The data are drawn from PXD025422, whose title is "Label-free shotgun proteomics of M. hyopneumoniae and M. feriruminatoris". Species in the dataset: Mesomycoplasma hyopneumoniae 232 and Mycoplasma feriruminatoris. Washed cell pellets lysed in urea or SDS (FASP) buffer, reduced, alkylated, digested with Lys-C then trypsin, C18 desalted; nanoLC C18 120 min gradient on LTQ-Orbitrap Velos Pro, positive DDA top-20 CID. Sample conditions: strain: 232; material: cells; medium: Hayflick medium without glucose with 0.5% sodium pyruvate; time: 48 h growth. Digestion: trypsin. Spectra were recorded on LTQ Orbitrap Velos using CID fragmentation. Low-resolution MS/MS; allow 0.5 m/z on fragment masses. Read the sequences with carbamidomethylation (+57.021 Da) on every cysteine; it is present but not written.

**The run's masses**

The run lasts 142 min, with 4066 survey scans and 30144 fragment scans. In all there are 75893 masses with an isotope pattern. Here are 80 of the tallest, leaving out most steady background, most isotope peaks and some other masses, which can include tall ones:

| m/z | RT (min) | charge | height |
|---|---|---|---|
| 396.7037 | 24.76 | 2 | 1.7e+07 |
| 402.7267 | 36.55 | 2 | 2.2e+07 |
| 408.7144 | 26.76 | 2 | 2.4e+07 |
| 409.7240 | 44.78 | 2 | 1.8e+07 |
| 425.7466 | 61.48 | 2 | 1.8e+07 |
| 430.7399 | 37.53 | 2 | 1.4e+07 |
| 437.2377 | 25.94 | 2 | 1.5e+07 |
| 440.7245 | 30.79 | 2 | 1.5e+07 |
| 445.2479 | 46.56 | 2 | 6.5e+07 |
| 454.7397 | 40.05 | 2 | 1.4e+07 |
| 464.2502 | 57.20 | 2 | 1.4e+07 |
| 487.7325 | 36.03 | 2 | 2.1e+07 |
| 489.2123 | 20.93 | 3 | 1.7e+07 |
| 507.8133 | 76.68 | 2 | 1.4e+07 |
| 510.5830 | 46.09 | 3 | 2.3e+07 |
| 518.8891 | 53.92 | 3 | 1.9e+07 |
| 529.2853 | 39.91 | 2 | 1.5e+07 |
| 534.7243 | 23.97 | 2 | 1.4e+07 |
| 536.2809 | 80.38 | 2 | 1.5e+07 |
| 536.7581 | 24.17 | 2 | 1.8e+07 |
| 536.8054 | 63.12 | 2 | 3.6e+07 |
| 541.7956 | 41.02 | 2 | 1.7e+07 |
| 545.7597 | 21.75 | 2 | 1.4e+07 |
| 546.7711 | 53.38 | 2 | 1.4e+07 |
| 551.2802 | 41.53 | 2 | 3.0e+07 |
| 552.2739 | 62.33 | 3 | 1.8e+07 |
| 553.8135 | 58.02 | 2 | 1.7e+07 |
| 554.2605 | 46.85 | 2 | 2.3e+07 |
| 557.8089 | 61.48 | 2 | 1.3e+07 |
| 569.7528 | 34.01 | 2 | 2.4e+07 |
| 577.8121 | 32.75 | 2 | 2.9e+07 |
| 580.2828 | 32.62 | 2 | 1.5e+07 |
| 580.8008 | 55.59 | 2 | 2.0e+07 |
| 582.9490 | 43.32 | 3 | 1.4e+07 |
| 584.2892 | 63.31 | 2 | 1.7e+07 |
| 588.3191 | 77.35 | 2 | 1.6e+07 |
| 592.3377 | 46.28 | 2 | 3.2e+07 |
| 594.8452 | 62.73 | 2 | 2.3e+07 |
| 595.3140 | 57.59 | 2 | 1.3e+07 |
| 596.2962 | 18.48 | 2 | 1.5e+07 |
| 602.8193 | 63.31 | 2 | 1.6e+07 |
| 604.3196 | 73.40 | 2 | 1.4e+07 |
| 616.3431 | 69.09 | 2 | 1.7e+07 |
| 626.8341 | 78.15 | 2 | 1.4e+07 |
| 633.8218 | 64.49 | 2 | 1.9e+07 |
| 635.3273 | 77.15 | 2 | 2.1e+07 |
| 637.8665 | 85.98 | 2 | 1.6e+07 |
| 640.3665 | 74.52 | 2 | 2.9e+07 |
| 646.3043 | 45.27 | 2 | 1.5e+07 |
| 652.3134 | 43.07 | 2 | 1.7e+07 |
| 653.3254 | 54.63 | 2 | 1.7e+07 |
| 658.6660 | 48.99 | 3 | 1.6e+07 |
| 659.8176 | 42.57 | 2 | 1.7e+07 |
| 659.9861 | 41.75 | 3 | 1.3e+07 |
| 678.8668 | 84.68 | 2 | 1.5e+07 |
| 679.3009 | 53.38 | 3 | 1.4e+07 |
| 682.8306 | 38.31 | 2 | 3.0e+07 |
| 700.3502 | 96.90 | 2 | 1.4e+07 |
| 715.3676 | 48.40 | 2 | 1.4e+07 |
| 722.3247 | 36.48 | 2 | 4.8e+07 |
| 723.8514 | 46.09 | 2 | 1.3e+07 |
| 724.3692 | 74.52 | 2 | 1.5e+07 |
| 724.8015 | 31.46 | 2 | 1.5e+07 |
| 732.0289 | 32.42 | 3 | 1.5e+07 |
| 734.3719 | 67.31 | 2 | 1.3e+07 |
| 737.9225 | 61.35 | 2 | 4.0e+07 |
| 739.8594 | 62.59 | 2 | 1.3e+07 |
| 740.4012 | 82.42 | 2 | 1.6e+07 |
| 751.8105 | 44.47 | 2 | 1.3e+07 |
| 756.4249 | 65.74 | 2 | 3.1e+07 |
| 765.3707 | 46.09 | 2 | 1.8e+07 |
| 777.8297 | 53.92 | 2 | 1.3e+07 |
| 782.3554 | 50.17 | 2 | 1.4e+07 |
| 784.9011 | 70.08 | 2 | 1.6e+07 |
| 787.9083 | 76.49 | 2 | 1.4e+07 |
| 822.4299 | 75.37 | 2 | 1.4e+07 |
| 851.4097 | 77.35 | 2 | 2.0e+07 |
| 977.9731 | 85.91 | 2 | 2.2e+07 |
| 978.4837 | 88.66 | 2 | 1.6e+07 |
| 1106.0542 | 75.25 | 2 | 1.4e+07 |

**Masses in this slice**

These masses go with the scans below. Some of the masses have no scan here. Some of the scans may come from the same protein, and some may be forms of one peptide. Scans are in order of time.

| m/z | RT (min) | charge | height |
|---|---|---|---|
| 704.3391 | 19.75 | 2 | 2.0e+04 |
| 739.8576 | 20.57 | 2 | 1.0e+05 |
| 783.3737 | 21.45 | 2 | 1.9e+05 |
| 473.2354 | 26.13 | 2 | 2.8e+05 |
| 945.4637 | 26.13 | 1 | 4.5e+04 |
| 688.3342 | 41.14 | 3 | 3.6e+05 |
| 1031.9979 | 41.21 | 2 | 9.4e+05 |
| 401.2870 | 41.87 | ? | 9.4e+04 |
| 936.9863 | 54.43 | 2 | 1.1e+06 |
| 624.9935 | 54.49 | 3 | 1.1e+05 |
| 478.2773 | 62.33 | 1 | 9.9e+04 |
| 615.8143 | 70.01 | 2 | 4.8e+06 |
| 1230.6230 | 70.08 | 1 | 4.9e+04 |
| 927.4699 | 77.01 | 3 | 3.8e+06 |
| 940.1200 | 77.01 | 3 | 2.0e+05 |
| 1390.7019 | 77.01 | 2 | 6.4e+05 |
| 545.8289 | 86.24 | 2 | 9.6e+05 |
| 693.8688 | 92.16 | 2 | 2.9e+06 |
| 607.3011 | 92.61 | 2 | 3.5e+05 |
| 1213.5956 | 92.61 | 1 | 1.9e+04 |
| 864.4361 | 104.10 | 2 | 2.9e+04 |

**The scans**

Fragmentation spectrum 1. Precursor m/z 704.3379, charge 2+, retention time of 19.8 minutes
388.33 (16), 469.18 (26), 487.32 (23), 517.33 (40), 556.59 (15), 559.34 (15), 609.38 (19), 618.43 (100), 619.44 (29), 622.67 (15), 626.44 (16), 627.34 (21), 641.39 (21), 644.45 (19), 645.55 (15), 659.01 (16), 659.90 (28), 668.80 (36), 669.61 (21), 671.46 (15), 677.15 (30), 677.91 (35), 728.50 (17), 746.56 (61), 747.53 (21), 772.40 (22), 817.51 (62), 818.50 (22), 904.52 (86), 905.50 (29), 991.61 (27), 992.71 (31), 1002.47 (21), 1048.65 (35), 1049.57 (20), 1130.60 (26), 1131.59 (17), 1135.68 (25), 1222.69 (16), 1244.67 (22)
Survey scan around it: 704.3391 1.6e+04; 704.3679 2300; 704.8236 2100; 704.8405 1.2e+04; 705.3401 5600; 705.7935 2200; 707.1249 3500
Ranked matches: {"QGSSGSSAQTEQIK": "very strong, 99%"}
Source protein: P146 adhesin like-protein, p97 paralog (p146, Q5ZZM3, Mesomycoplasma hyopneumoniae)
Peak annotations:
  388.33 y3
  487.32 b6-NH3 or y9-H2O(2+)
  517.33 y4
  618.43 y5
  619.44 y5 isotope
  644.45 b8-H2O
  728.50 y6-H2O
  746.56 y6
  747.53 y6 isotope
  772.40 b9-H2O
  817.51 y7
  818.50 y7 isotope
  904.52 y8
  905.50 y8 isotope
  991.61 y9
  1002.47 b11-H2O
  1048.65 y10
  1049.57 y10 isotope
  1130.60 b12-H2O
  1131.59 b12-H2O isotope
  1135.68 y11
  1222.69 y12
  1244.67 b13-NH3

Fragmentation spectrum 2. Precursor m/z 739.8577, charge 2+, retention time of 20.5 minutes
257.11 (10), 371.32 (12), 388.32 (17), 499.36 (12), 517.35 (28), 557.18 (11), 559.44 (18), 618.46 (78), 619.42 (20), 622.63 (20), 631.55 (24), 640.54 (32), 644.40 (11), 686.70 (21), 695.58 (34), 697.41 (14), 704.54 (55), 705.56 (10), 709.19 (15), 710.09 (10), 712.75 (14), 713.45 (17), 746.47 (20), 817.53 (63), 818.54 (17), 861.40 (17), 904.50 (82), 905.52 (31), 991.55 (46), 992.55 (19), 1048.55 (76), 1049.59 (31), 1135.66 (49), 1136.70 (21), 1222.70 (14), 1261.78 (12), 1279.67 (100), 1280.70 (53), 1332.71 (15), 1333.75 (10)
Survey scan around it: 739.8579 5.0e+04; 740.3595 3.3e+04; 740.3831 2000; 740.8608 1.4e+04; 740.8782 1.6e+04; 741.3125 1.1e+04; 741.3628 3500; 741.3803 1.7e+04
Relative to scan 1, this peptide measures about 71.04 Da heavier. The peaks in common include scan 1's y5, y6, y7, y8, y9, y10, y11 and y12.
Ranked matches: {"AQGSSGSSAQTEQIK": "very strong, 99%"}
Source protein: P146 adhesin like-protein, p97 paralog (p146, Q5ZZM3, Mesomycoplasma hyopneumoniae)
Peak annotations:
  257.11 b3
  371.32 y3-NH3
  388.32 y3
  499.36 y4-H2O
  517.35 y4
  559.44 y11-H2O(2+)
  618.46 y5
  619.42 y5 isotope
  631.55 y13-H2O(2+)
  640.54 y13(2+)
  644.40 b8-H2O
  695.58 y14-H2O(2+)
  704.54 y14(2+)
  746.47 y6
  817.53 y7
  818.54 y7 isotope
  861.40 b10
  904.50 y8
  905.52 y8 isotope
  991.55 y9
  992.55 y9 isotope
  1048.55 y10
  1049.59 y10 isotope
  1135.66 y11
  1136.70 y11 isotope
  1222.70 y12
  1279.67 y13
  1280.70 y13 isotope
  1332.71 b14
  1333.75 b14 isotope

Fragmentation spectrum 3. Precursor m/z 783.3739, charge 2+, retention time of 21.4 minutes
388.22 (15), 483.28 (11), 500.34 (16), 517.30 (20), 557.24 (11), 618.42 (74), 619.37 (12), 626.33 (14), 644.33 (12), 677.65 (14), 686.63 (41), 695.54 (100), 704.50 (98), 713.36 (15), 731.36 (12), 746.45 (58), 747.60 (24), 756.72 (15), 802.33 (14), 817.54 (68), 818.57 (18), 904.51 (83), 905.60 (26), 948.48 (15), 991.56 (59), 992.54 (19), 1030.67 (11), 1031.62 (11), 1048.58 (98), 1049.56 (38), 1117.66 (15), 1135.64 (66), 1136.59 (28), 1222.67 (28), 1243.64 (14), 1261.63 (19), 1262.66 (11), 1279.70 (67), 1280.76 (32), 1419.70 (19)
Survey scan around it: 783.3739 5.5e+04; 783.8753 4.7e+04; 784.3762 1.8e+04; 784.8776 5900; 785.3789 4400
Against scan 2, the neutral mass is about 87.03 Da heavier. Shared peaks include scan 2's y7, y8, y9, y10, y11, y12, y13 and y14(2+). Moved by the same mass: scan 2's b10 to 948.48 (b11 here), b14 to 1419.70 (b15 here).
Ranked matches: {"SAQGSSGSSAQTEQIK": "very strong, 99%"}
Source protein: P146 adhesin like-protein, p97 paralog (p146, Q5ZZM3, Mesomycoplasma hyopneumoniae)
Peak annotations:
  388.22 y3
  500.34 y4-NH3 or b6-H2O
  517.30 y4
  557.24 b7-H2O
  618.42 y5
  619.37 y5 isotope
  644.33 b8-H2O
  695.54 y14-H2O(2+)
  704.50 y14(2+)
  731.36 b9-H2O
  746.45 y6
  747.60 y6 isotope
  802.33 b10-H2O
  817.54 y7
  818.57 y7 isotope
  904.51 y8
  905.60 y8 isotope
  948.48 b11
  991.56 y9
  992.54 y9 isotope
  1030.67 y10-H2O
  1031.62 y10-NH3 or b12-H2O
  1048.58 y10
  1117.66 y11-H2O
  1135.64 y11
  1136.59 y11 isotope
  1222.67 y12
  1261.63 y13-H2O
  1279.70 y13
  1280.76 y13 isotope
  1419.70 b15

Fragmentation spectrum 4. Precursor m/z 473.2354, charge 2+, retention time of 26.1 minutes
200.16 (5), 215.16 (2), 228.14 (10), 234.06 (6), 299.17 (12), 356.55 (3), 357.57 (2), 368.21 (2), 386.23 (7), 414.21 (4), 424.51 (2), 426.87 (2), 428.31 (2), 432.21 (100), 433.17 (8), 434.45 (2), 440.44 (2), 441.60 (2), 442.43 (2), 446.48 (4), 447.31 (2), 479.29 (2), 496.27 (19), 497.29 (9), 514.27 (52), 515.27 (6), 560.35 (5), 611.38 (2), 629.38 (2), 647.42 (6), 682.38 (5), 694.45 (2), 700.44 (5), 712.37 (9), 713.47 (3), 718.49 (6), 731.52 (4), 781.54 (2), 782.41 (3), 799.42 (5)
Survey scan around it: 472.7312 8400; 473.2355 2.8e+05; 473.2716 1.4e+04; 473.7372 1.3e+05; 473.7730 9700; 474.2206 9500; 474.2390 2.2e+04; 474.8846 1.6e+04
Ranked matches: {"NLASQPTSQ": "very strong, 99%"}
Source protein: P146 adhesin like-protein, p97 paralog (p146, Q5ZZM3, Mesomycoplasma hyopneumoniae)
Peak annotations:
  200.16 a2
  228.14 b2
  234.06 y2
  299.17 b3
  368.21 b4-H2O
  386.23 b4
  414.21 y4-H2O
  432.21 y4
  433.17 y4 isotope
  496.27 b5-H2O
  514.27 b5
  515.27 b5 isotope
  560.35 y5
  611.38 b6
  629.38 y6-H2O
  647.42 y6
  694.45 b7-H2O
  712.37 b7
  713.47 b7 isotope
  718.49 y7
  782.41 b8-NH3
  799.42 b8

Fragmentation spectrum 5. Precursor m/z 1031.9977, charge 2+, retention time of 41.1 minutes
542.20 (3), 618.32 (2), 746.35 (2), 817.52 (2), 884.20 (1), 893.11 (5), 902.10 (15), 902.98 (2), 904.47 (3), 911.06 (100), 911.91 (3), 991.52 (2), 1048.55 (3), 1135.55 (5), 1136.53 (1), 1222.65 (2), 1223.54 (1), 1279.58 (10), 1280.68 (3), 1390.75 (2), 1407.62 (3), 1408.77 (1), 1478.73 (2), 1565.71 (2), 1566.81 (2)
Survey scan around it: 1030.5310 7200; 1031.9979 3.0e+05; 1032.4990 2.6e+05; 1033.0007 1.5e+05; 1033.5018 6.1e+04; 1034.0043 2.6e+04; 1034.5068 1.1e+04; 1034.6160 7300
Against scan 3, the neutral mass is about 497.25 Da heavier. Recurring here: scan 3's y6, y7, y8, y9, y10, y11, y12 and y13.
Ranked matches: {"ELPGTSAQGSSGSSAQTEQIK": "very strong, 99%"}
Source protein: P146 adhesin like-protein, p97 paralog (p146, Q5ZZM3, Mesomycoplasma hyopneumoniae)
Peak annotations:
  618.32 y5
  746.35 y6
  817.52 y7
  902.10 y19-H2O(2+)
  904.47 y8
  911.06 y19(2+)
  991.52 y9
  1048.55 y10
  1135.55 y11
  1136.53 y11 isotope
  1222.65 y12
  1223.54 y12 isotope
  1279.58 y13
  1280.68 y13 isotope
  1390.75 y14-NH3
  1407.62 y14
  1408.77 y14 isotope
  1478.73 y15
  1565.71 y16
  1566.81 y16 isotope

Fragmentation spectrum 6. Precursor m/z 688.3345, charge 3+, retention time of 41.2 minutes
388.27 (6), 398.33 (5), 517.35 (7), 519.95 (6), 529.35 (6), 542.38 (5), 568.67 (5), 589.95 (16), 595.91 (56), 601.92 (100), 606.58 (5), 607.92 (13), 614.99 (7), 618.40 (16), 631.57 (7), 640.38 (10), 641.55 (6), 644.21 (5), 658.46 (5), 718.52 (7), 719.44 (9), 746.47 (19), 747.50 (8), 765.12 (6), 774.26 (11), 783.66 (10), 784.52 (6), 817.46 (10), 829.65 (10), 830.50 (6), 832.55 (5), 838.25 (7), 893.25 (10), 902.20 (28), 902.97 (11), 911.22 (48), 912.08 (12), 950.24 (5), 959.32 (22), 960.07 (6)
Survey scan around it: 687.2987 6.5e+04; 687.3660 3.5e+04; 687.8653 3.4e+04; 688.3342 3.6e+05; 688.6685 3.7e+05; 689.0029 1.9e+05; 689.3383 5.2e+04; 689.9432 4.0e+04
Same neutral mass as scan 5, at another charge and at about the same time. The peaks in common include scan 5's y5, y6, y7 and y19(2+).
Ranked matches: {"ELPGTSAQGSSGSSAQTEQIK": "strong, 90%"}
Source protein: P146 adhesin like-protein, p97 paralog (p146, Q5ZZM3, Mesomycoplasma hyopneumoniae)
Peak annotations:
  388.27 y3
  517.35 y4
  618.40 y5
  640.38 y13(2+)
  746.47 y6
  747.50 y6 isotope
  783.66 y16(2+)
  817.46 y7
  829.65 b18-H2O(2+)
  902.20 y19-H2O(2+) or b19(2+)
  911.22 y19(2+)
  959.32 b20(2+)

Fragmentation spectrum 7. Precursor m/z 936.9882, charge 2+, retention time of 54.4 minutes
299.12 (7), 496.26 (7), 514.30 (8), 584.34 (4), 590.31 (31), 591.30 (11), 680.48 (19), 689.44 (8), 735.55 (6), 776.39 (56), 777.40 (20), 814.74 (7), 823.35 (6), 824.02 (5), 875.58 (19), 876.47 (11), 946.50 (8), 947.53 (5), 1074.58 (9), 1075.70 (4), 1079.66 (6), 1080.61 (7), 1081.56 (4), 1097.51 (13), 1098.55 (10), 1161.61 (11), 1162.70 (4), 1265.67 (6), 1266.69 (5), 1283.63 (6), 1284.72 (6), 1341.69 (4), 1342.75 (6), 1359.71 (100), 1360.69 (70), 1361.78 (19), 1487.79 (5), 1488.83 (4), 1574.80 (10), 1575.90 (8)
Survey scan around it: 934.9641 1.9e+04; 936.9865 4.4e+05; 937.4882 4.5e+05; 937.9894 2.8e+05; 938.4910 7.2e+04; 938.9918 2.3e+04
Against scan 4, the neutral mass is about 927.51 Da heavier. Shared peaks include scan 4's b3 and b5. Shifted by that mass: that scan's y2 to 1161.61 (y11 here), y4 to 1359.71 (y13 here), y5 to 1487.79 (y14 here), y6 to 1574.80 (y15 here).
Ranked matches: {"NLASQPTSQAVSVSQEVK": "very strong, 99%"}
Source protein: P146 adhesin like-protein, p97 paralog (p146, Q5ZZM3, Mesomycoplasma hyopneumoniae)
Peak annotations:
  299.12 b3
  496.26 b5-H2O
  514.30 b5
  590.31 y5
  591.30 y5 isotope
  680.48 y13(2+)
  689.44 y6
  735.55 y14-H2O(2+)
  776.39 y7
  777.40 y7 isotope
  823.35 y16(2+)
  875.58 y8
  876.47 y8 isotope
  946.50 y9
  947.53 y9 isotope
  1074.58 y10
  1075.70 y10 isotope
  1079.66 b11-H2O
  1080.61 b11-NH3
  1081.56 b11-NH3 isotope
  1097.51 b11
  1098.55 b11 isotope
  1161.61 y11
  1162.70 y11 isotope
  1265.67 b13-H2O
  1283.63 b13
  1341.69 y13-H2O
  1359.71 y13
  1360.69 y13 isotope
  1487.79 y14
  1488.83 y14 isotope
  1574.80 y15
  1575.90 y15 isotope

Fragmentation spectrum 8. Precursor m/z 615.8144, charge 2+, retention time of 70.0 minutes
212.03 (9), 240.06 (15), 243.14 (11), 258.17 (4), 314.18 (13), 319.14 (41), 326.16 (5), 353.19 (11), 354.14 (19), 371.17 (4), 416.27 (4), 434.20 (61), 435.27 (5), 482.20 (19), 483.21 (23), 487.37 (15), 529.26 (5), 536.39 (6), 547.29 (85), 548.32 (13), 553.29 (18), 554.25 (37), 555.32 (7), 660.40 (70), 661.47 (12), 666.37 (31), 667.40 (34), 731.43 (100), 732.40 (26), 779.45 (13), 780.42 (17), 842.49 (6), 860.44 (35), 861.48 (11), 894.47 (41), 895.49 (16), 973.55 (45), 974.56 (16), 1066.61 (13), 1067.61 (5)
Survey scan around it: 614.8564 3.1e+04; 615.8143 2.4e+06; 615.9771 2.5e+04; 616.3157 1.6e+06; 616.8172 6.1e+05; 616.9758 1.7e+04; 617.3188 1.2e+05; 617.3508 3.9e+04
Ranked matches: {"QELEALIDGDK": "very strong, 99%"}
Source protein: P146 adhesin like-protein, p97 paralog (p146, Q5ZZM3, Mesomycoplasma hyopneumoniae)
Peak annotations:
  240.06 b2-H2O
  258.17 b2
  319.14 y3
  353.19 b3-H2O
  354.14 b3-NH3
  371.17 b3
  416.27 y4-H2O
  434.20 y4
  435.27 y4 isotope
  482.20 b4-H2O
  483.21 b4-NH3
  487.37 y9(2+)
  529.26 y5-H2O
  547.29 y5
  548.32 y5 isotope
  553.29 b5-H2O
  554.25 b5-NH3
  555.32 b5-NH3 isotope
  660.40 y6
  661.47 y6 isotope
  666.37 b6-H2O
  731.43 y7
  732.40 y7 isotope
  779.45 b7-H2O
  780.42 b7-NH3
  842.49 y8-H2O
  860.44 y8
  861.48 y8 isotope
  894.47 b8-H2O
  973.55 y9
  974.56 y9 isotope
  1066.61 b10-H2O

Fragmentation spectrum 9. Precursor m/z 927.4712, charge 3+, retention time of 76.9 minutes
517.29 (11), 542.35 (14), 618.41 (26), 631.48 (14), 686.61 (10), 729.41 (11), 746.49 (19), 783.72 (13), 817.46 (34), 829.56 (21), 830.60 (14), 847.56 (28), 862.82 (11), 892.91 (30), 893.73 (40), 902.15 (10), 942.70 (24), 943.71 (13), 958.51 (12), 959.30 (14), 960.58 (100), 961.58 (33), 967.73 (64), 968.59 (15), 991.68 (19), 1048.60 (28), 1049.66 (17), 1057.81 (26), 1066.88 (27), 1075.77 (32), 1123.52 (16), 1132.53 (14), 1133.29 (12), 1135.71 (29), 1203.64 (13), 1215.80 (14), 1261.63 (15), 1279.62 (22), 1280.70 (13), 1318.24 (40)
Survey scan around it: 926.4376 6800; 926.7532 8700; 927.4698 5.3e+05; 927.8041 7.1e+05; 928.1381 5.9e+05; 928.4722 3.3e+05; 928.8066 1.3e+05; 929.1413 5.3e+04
Relative to scan 6, this peptide measures about 717.41 Da heavier. Shared peaks include scan 6's y4, y5, y6, y7 and y16(2+).
Ranked matches: {"LIYQLSELPGTSAQGSSGSSAQTEQIK": "very strong, 99%"}
Source protein: P146 adhesin like-protein, p97 paralog (p146, Q5ZZM3, Mesomycoplasma hyopneumoniae)
Peak annotations:
  517.29 y4
  618.41 y5
  631.48 b5
  729.41 y6-NH3
  746.49 y6
  783.72 y16(2+)
  817.46 y7
  829.56 b7-H2O
  830.60 b7-H2O isotope
  847.56 b7
  862.82 y18(2+)
  902.15 y19-H2O(2+)
  942.70 b8-H2O
  943.71 b8-H2O isotope
  958.51 y20-H2O(2+)
  960.58 b8
  961.58 b8 isotope
  967.73 y20(2+)
  991.68 y9
  1048.60 y10
  1049.66 y10 isotope
  1057.81 b9
  1075.77 y22(2+)
  1132.53 b23(2+) or y23(2+)
  1135.71 y11
  1215.80 b11
  1279.62 y13
  1280.70 y13 isotope

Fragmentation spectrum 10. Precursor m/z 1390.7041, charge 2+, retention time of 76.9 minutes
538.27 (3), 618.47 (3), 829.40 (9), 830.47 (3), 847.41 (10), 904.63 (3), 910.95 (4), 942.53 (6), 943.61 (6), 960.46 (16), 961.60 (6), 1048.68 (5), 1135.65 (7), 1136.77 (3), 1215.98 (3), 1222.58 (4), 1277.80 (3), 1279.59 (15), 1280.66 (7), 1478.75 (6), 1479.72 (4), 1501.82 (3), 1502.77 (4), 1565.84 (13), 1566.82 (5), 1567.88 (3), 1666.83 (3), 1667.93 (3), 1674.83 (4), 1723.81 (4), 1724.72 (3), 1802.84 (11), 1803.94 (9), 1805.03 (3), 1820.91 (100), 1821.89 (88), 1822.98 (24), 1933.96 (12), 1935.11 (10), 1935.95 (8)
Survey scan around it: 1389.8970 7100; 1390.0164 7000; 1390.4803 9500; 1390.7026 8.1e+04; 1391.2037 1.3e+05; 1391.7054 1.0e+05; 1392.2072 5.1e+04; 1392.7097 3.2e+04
Same neutral mass as scan 9, in a different charge state and at about the same time. Recurring here: that scan's b7, b8, y5, y10, y11 and y13.
Ranked matches: {"LIYQLSELPGTSAQGSSGSSAQTEQIK": "very strong, 99%"}
Source protein: P146 adhesin like-protein, p97 paralog (p146, Q5ZZM3, Mesomycoplasma hyopneumoniae)
Peak annotations:
  618.47 y5
  829.40 b7-H2O
  847.41 b7
  904.63 y8
  910.95 y19(2+)
  942.53 b8-H2O
  943.61 b8-NH3
  960.46 b8
  961.60 b8 isotope
  1048.68 y10
  1135.65 y11
  1136.77 y11 isotope
  1222.58 y12
  1277.80 y25(2+)
  1279.59 y13
  1280.66 y13 isotope
  1478.75 y15
  1479.72 y15 isotope
  1501.82 b14
  1565.84 y16
  1566.82 y16 isotope
  1666.83 y17
  1667.93 y17 isotope
  1723.81 y18
  1724.72 y18 isotope
  1802.84 y19-H2O
  1803.94 y19-H2O isotope
  1820.91 y19
  1821.89 y19 isotope
  1933.96 y20
  1935.11 y20 isotope

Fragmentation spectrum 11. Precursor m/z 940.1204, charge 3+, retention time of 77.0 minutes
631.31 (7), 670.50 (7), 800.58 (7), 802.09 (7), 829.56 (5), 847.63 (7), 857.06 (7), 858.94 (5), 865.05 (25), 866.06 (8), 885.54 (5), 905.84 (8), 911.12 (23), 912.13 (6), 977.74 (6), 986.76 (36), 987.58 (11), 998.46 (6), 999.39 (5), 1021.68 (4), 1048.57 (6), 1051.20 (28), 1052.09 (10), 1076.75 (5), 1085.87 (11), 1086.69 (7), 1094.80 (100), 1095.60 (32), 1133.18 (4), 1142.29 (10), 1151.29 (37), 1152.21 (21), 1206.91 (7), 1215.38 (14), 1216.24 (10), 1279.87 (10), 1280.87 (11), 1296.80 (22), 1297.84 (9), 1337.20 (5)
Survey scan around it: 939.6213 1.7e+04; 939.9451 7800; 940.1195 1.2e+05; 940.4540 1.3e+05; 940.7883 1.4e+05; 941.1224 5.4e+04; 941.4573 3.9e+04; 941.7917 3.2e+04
Ranked matches: {"LIYQLSELPGTSAQGSSGSSAQTEQIK plus a calcium ion in place of two protons (+37.947 Da), site not determined": "weak, 40%"}
Source protein: P146 adhesin like-protein, p97 paralog (p146, Q5ZZM3, Mesomycoplasma hyopneumoniae), if the peptide is right
Peak annotations:
  885.54 b7
  911.12 y19(2+)
  998.46 b8
  1048.57 y10
  1051.20 y21(2+)
  1085.87 y22-H2O(2+) or y22-NH3(2+)
  1094.80 y22(2+)
  1151.29 y23(2+)
  1215.38 y24(2+)
  1279.87 y13 or b25(2+)
  1296.80 y25(2+)

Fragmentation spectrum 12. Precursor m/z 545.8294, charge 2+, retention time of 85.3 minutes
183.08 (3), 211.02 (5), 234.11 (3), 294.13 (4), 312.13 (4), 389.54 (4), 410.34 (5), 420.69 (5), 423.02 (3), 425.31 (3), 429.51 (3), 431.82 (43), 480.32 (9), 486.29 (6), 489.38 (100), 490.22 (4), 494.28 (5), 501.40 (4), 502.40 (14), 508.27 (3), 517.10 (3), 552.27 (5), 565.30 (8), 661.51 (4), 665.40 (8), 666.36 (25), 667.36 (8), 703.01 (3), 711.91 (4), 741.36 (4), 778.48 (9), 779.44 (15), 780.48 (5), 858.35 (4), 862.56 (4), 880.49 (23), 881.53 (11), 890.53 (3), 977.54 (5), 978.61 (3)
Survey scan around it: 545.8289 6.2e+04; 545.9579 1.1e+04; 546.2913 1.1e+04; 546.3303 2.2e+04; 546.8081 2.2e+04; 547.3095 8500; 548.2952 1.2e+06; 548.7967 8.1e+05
Ranked matches: {"LPTLTAFISK": "very strong, 99%"}
Source protein: P146 adhesin like-protein, p97 paralog (p146, Q5ZZM3, Mesomycoplasma hyopneumoniae)
Peak annotations:
  183.08 a2
  211.02 b2
  234.11 y2
  294.13 b3-H2O
  312.13 b3
  425.31 b4
  431.82 y8-H2O(2+)
  480.32 y9-H2O(2+)
  489.38 y9(2+)
  494.28 y4
  508.27 b5-H2O
  565.30 y5
  666.36 y6
  667.36 y6 isotope
  779.44 y7
  780.48 y7 isotope
  862.56 y8-H2O
  880.49 y8
  881.53 y8 isotope
  977.54 y9
  978.61 y9 isotope

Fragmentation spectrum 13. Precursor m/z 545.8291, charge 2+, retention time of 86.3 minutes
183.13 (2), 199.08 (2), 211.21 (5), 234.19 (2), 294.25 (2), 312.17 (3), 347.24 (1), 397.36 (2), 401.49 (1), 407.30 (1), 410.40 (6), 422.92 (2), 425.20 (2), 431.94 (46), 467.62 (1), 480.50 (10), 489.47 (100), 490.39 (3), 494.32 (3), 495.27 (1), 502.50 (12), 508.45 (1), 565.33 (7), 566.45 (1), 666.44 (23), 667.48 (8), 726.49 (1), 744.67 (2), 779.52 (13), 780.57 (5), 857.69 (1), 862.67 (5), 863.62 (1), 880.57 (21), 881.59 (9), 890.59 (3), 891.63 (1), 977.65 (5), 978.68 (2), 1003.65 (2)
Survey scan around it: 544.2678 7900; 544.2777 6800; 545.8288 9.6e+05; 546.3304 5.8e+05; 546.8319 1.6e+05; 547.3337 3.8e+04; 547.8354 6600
Same precursor as scan 12. Shared peaks include that scan's y2, y4, y5, y6, y7, y8, y9 and y9(2+).
Ranked matches: {"LPTLTAFISK": "very strong, 99%"}
Source protein: P146 adhesin like-protein, p97 paralog (p146, Q5ZZM3, Mesomycoplasma hyopneumoniae)
Peak annotations:
  183.13 a2
  211.21 b2
  234.19 y2
  294.25 b3-H2O
  312.17 b3
  347.24 y3
  425.20 b4
  431.94 y8-H2O(2+)
  480.50 y9-H2O(2+)
  489.47 y9(2+)
  494.32 y4
  495.27 y4 isotope
  565.33 y5
  566.45 y5 isotope
  666.44 y6
  667.48 y6 isotope
  726.49 b7-H2O
  779.52 y7
  780.57 y7 isotope
  862.67 y8-H2O
  880.57 y8
  881.59 y8 isotope
  977.65 y9
  978.68 y9 isotope

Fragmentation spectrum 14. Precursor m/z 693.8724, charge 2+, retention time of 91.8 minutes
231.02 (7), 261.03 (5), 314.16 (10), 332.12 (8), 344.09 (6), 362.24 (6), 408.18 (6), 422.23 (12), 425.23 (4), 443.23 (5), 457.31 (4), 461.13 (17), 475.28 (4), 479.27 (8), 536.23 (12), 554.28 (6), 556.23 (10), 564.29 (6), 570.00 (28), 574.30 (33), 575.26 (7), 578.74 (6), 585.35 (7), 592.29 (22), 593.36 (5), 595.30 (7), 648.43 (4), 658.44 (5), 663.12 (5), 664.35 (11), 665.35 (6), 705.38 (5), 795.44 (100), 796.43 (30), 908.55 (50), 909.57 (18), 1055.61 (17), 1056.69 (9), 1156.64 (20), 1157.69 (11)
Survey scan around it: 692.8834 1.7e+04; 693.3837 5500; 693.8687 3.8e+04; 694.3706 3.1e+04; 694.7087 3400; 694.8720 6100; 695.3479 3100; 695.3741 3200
Ranked matches: {"TETFIIPYFQK": "very strong, 99%"}
Source protein: P146 adhesin like-protein, p97 paralog (p146, Q5ZZM3, Mesomycoplasma hyopneumoniae)
Peak annotations:
  231.02 b2
  314.16 b3-H2O
  332.12 b3
  422.23 y3
  461.13 b4-H2O
  479.27 b4
  564.29 a5
  570.00 y9-H2O(2+)
  574.30 b5-H2O
  575.26 b5-H2O isotope
  578.74 y9(2+)
  585.35 y4
  592.29 b5
  593.36 b5 isotope
  664.35 y5-H2O
  705.38 b6
  795.44 y6
  796.43 y6 isotope
  908.55 y7
  909.57 y7 isotope
  1055.61 y8
  1056.69 y8 isotope
  1156.64 y9
  1157.69 y9 isotope

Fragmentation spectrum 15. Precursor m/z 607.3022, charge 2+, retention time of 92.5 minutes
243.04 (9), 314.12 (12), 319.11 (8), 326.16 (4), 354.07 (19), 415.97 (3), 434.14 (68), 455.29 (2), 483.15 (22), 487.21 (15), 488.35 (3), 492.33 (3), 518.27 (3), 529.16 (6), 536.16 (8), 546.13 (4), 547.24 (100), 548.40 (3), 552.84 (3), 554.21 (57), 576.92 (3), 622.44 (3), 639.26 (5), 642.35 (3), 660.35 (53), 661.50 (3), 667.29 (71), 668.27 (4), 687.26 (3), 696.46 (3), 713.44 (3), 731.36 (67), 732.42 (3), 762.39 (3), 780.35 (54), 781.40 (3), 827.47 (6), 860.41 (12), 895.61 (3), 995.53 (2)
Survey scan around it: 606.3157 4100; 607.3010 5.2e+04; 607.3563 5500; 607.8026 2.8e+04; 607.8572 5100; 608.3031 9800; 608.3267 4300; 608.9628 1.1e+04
Against scan 8, this peptide measures about 17.02 Da lighter. Recurring here: scan 8's y3, y4, y5, y6, y7, y8 and y9(2+). Moved by the same mass: that scan's b3 to 354.07.
Ranked matches: {"(-17.03)-QELEALIDGDK": "very strong, 99%"}
Source protein: P146 adhesin like-protein, p97 paralog (p146, Q5ZZM3, Mesomycoplasma hyopneumoniae)
Peak annotations:
  319.11 y3
  326.16 a3
  354.07 b3
  434.14 y4
  455.29 a4
  483.15 b4
  487.21 y9(2+)
  529.16 y5-H2O
  536.16 b5-H2O
  547.24 y5
  548.40 y5 isotope
  554.21 b5
  639.26 a6
  642.35 y6-H2O
  660.35 y6
  661.50 y6 isotope
  667.29 b6
  668.27 b6 isotope
  713.44 y7-H2O
  731.36 y7
  732.42 y7 isotope
  762.39 b7-H2O
  780.35 b7
  781.40 b7 isotope
  860.41 y8

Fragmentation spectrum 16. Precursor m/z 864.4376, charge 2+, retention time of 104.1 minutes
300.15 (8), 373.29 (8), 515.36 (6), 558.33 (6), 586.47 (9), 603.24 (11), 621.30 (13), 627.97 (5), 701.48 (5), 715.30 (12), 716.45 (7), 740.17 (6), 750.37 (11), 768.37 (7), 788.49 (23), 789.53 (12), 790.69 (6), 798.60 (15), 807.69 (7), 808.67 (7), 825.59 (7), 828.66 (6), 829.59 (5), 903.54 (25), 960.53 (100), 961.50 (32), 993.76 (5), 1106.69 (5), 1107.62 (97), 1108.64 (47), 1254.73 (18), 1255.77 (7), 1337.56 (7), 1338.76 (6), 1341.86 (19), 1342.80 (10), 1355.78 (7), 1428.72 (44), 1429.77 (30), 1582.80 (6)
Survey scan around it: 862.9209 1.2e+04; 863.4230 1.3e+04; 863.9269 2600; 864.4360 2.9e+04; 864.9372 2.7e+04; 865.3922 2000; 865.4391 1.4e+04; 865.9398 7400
Ranked matches: {"LWSSFFGDSDNVLLK": "very strong, 99%"}
Source protein: P146 adhesin like-protein, p97 paralog (p146, Q5ZZM3, Mesomycoplasma hyopneumoniae)
Peak annotations:
  300.15 b2
  373.29 y3
  586.47 y5
  603.24 b5-H2O
  621.30 b5
  627.97 y11(2+)
  701.48 y6
  715.30 y13(2+)
  750.37 b6-H2O
  768.37 b6
  788.49 y7
  789.53 y7 isotope
  825.59 b7
  903.54 y8
  960.53 y9
  961.50 y9 isotope
  1107.62 y10
  1108.64 y10 isotope
  1254.73 y11
  1255.77 y11 isotope
  1337.56 b12-H2O
  1338.76 b12-H2O isotope
  1341.86 y12
  1342.80 y12 isotope
  1355.78 b12
  1428.72 y13
  1429.77 y13 isotope

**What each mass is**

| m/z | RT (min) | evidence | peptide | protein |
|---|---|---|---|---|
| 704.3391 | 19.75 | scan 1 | QGSSGSSAQTEQIK | p146 |
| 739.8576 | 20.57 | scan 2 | AQGSSGSSAQTEQIK | p146 |
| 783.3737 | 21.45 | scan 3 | SAQGSSGSSAQTEQIK | p146 |
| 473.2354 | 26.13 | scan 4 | NLASQPTSQ | p146 |
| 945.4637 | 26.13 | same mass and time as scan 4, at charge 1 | NLASQPTSQ | p146 |
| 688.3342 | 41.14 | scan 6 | ELPGTSAQGSSGSSAQTEQIK | p146 |
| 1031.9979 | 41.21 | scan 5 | ELPGTSAQGSSGSSAQTEQIK | p146 |
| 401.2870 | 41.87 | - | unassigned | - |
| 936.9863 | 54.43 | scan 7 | NLASQPTSQAVSVSQEVK | p146 |
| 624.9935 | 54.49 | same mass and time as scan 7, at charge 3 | NLASQPTSQAVSVSQEVK | p146 |
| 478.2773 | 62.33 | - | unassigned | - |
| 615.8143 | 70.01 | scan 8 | QELEALIDGDK | p146 |
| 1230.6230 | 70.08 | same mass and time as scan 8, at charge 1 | QELEALIDGDK | p146 |
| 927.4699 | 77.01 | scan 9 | LIYQLSELPGTSAQGSSGSSAQTEQIK | p146 |
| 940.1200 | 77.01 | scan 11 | LIYQLSELPGTSAQGSSGSSAQTEQIK, carrying a calcium ion in place of two protons (+37.947 Da) at an undetermined site (only a guess) | p146, if the peptide is right |
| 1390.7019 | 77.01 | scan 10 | LIYQLSELPGTSAQGSSGSSAQTEQIK | p146 |
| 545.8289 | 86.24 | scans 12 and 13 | LPTLTAFISK | p146 |
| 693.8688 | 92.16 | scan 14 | TETFIIPYFQK | p146 |
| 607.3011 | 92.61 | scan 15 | (-17.03)-QELEALIDGDK | p146 |
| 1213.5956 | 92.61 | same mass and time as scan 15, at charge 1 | (-17.03)-QELEALIDGDK | p146 |
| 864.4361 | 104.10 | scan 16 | LWSSFFGDSDNVLLK | p146 |

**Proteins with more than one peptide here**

- Scans 1, 2, 3, 4, 5, 6, 7, 8, 9, 10, 12, 13, 14, 15 and 16: 11 peptides of P146 adhesin like-protein, p97 paralog (p146, Q5ZZM3, Mesomycoplasma hyopneumoniae). These scans cover residues 563-577, 580-590, 614-640 and 644-682 of its 1317 residues. Scan 11 may belong here too.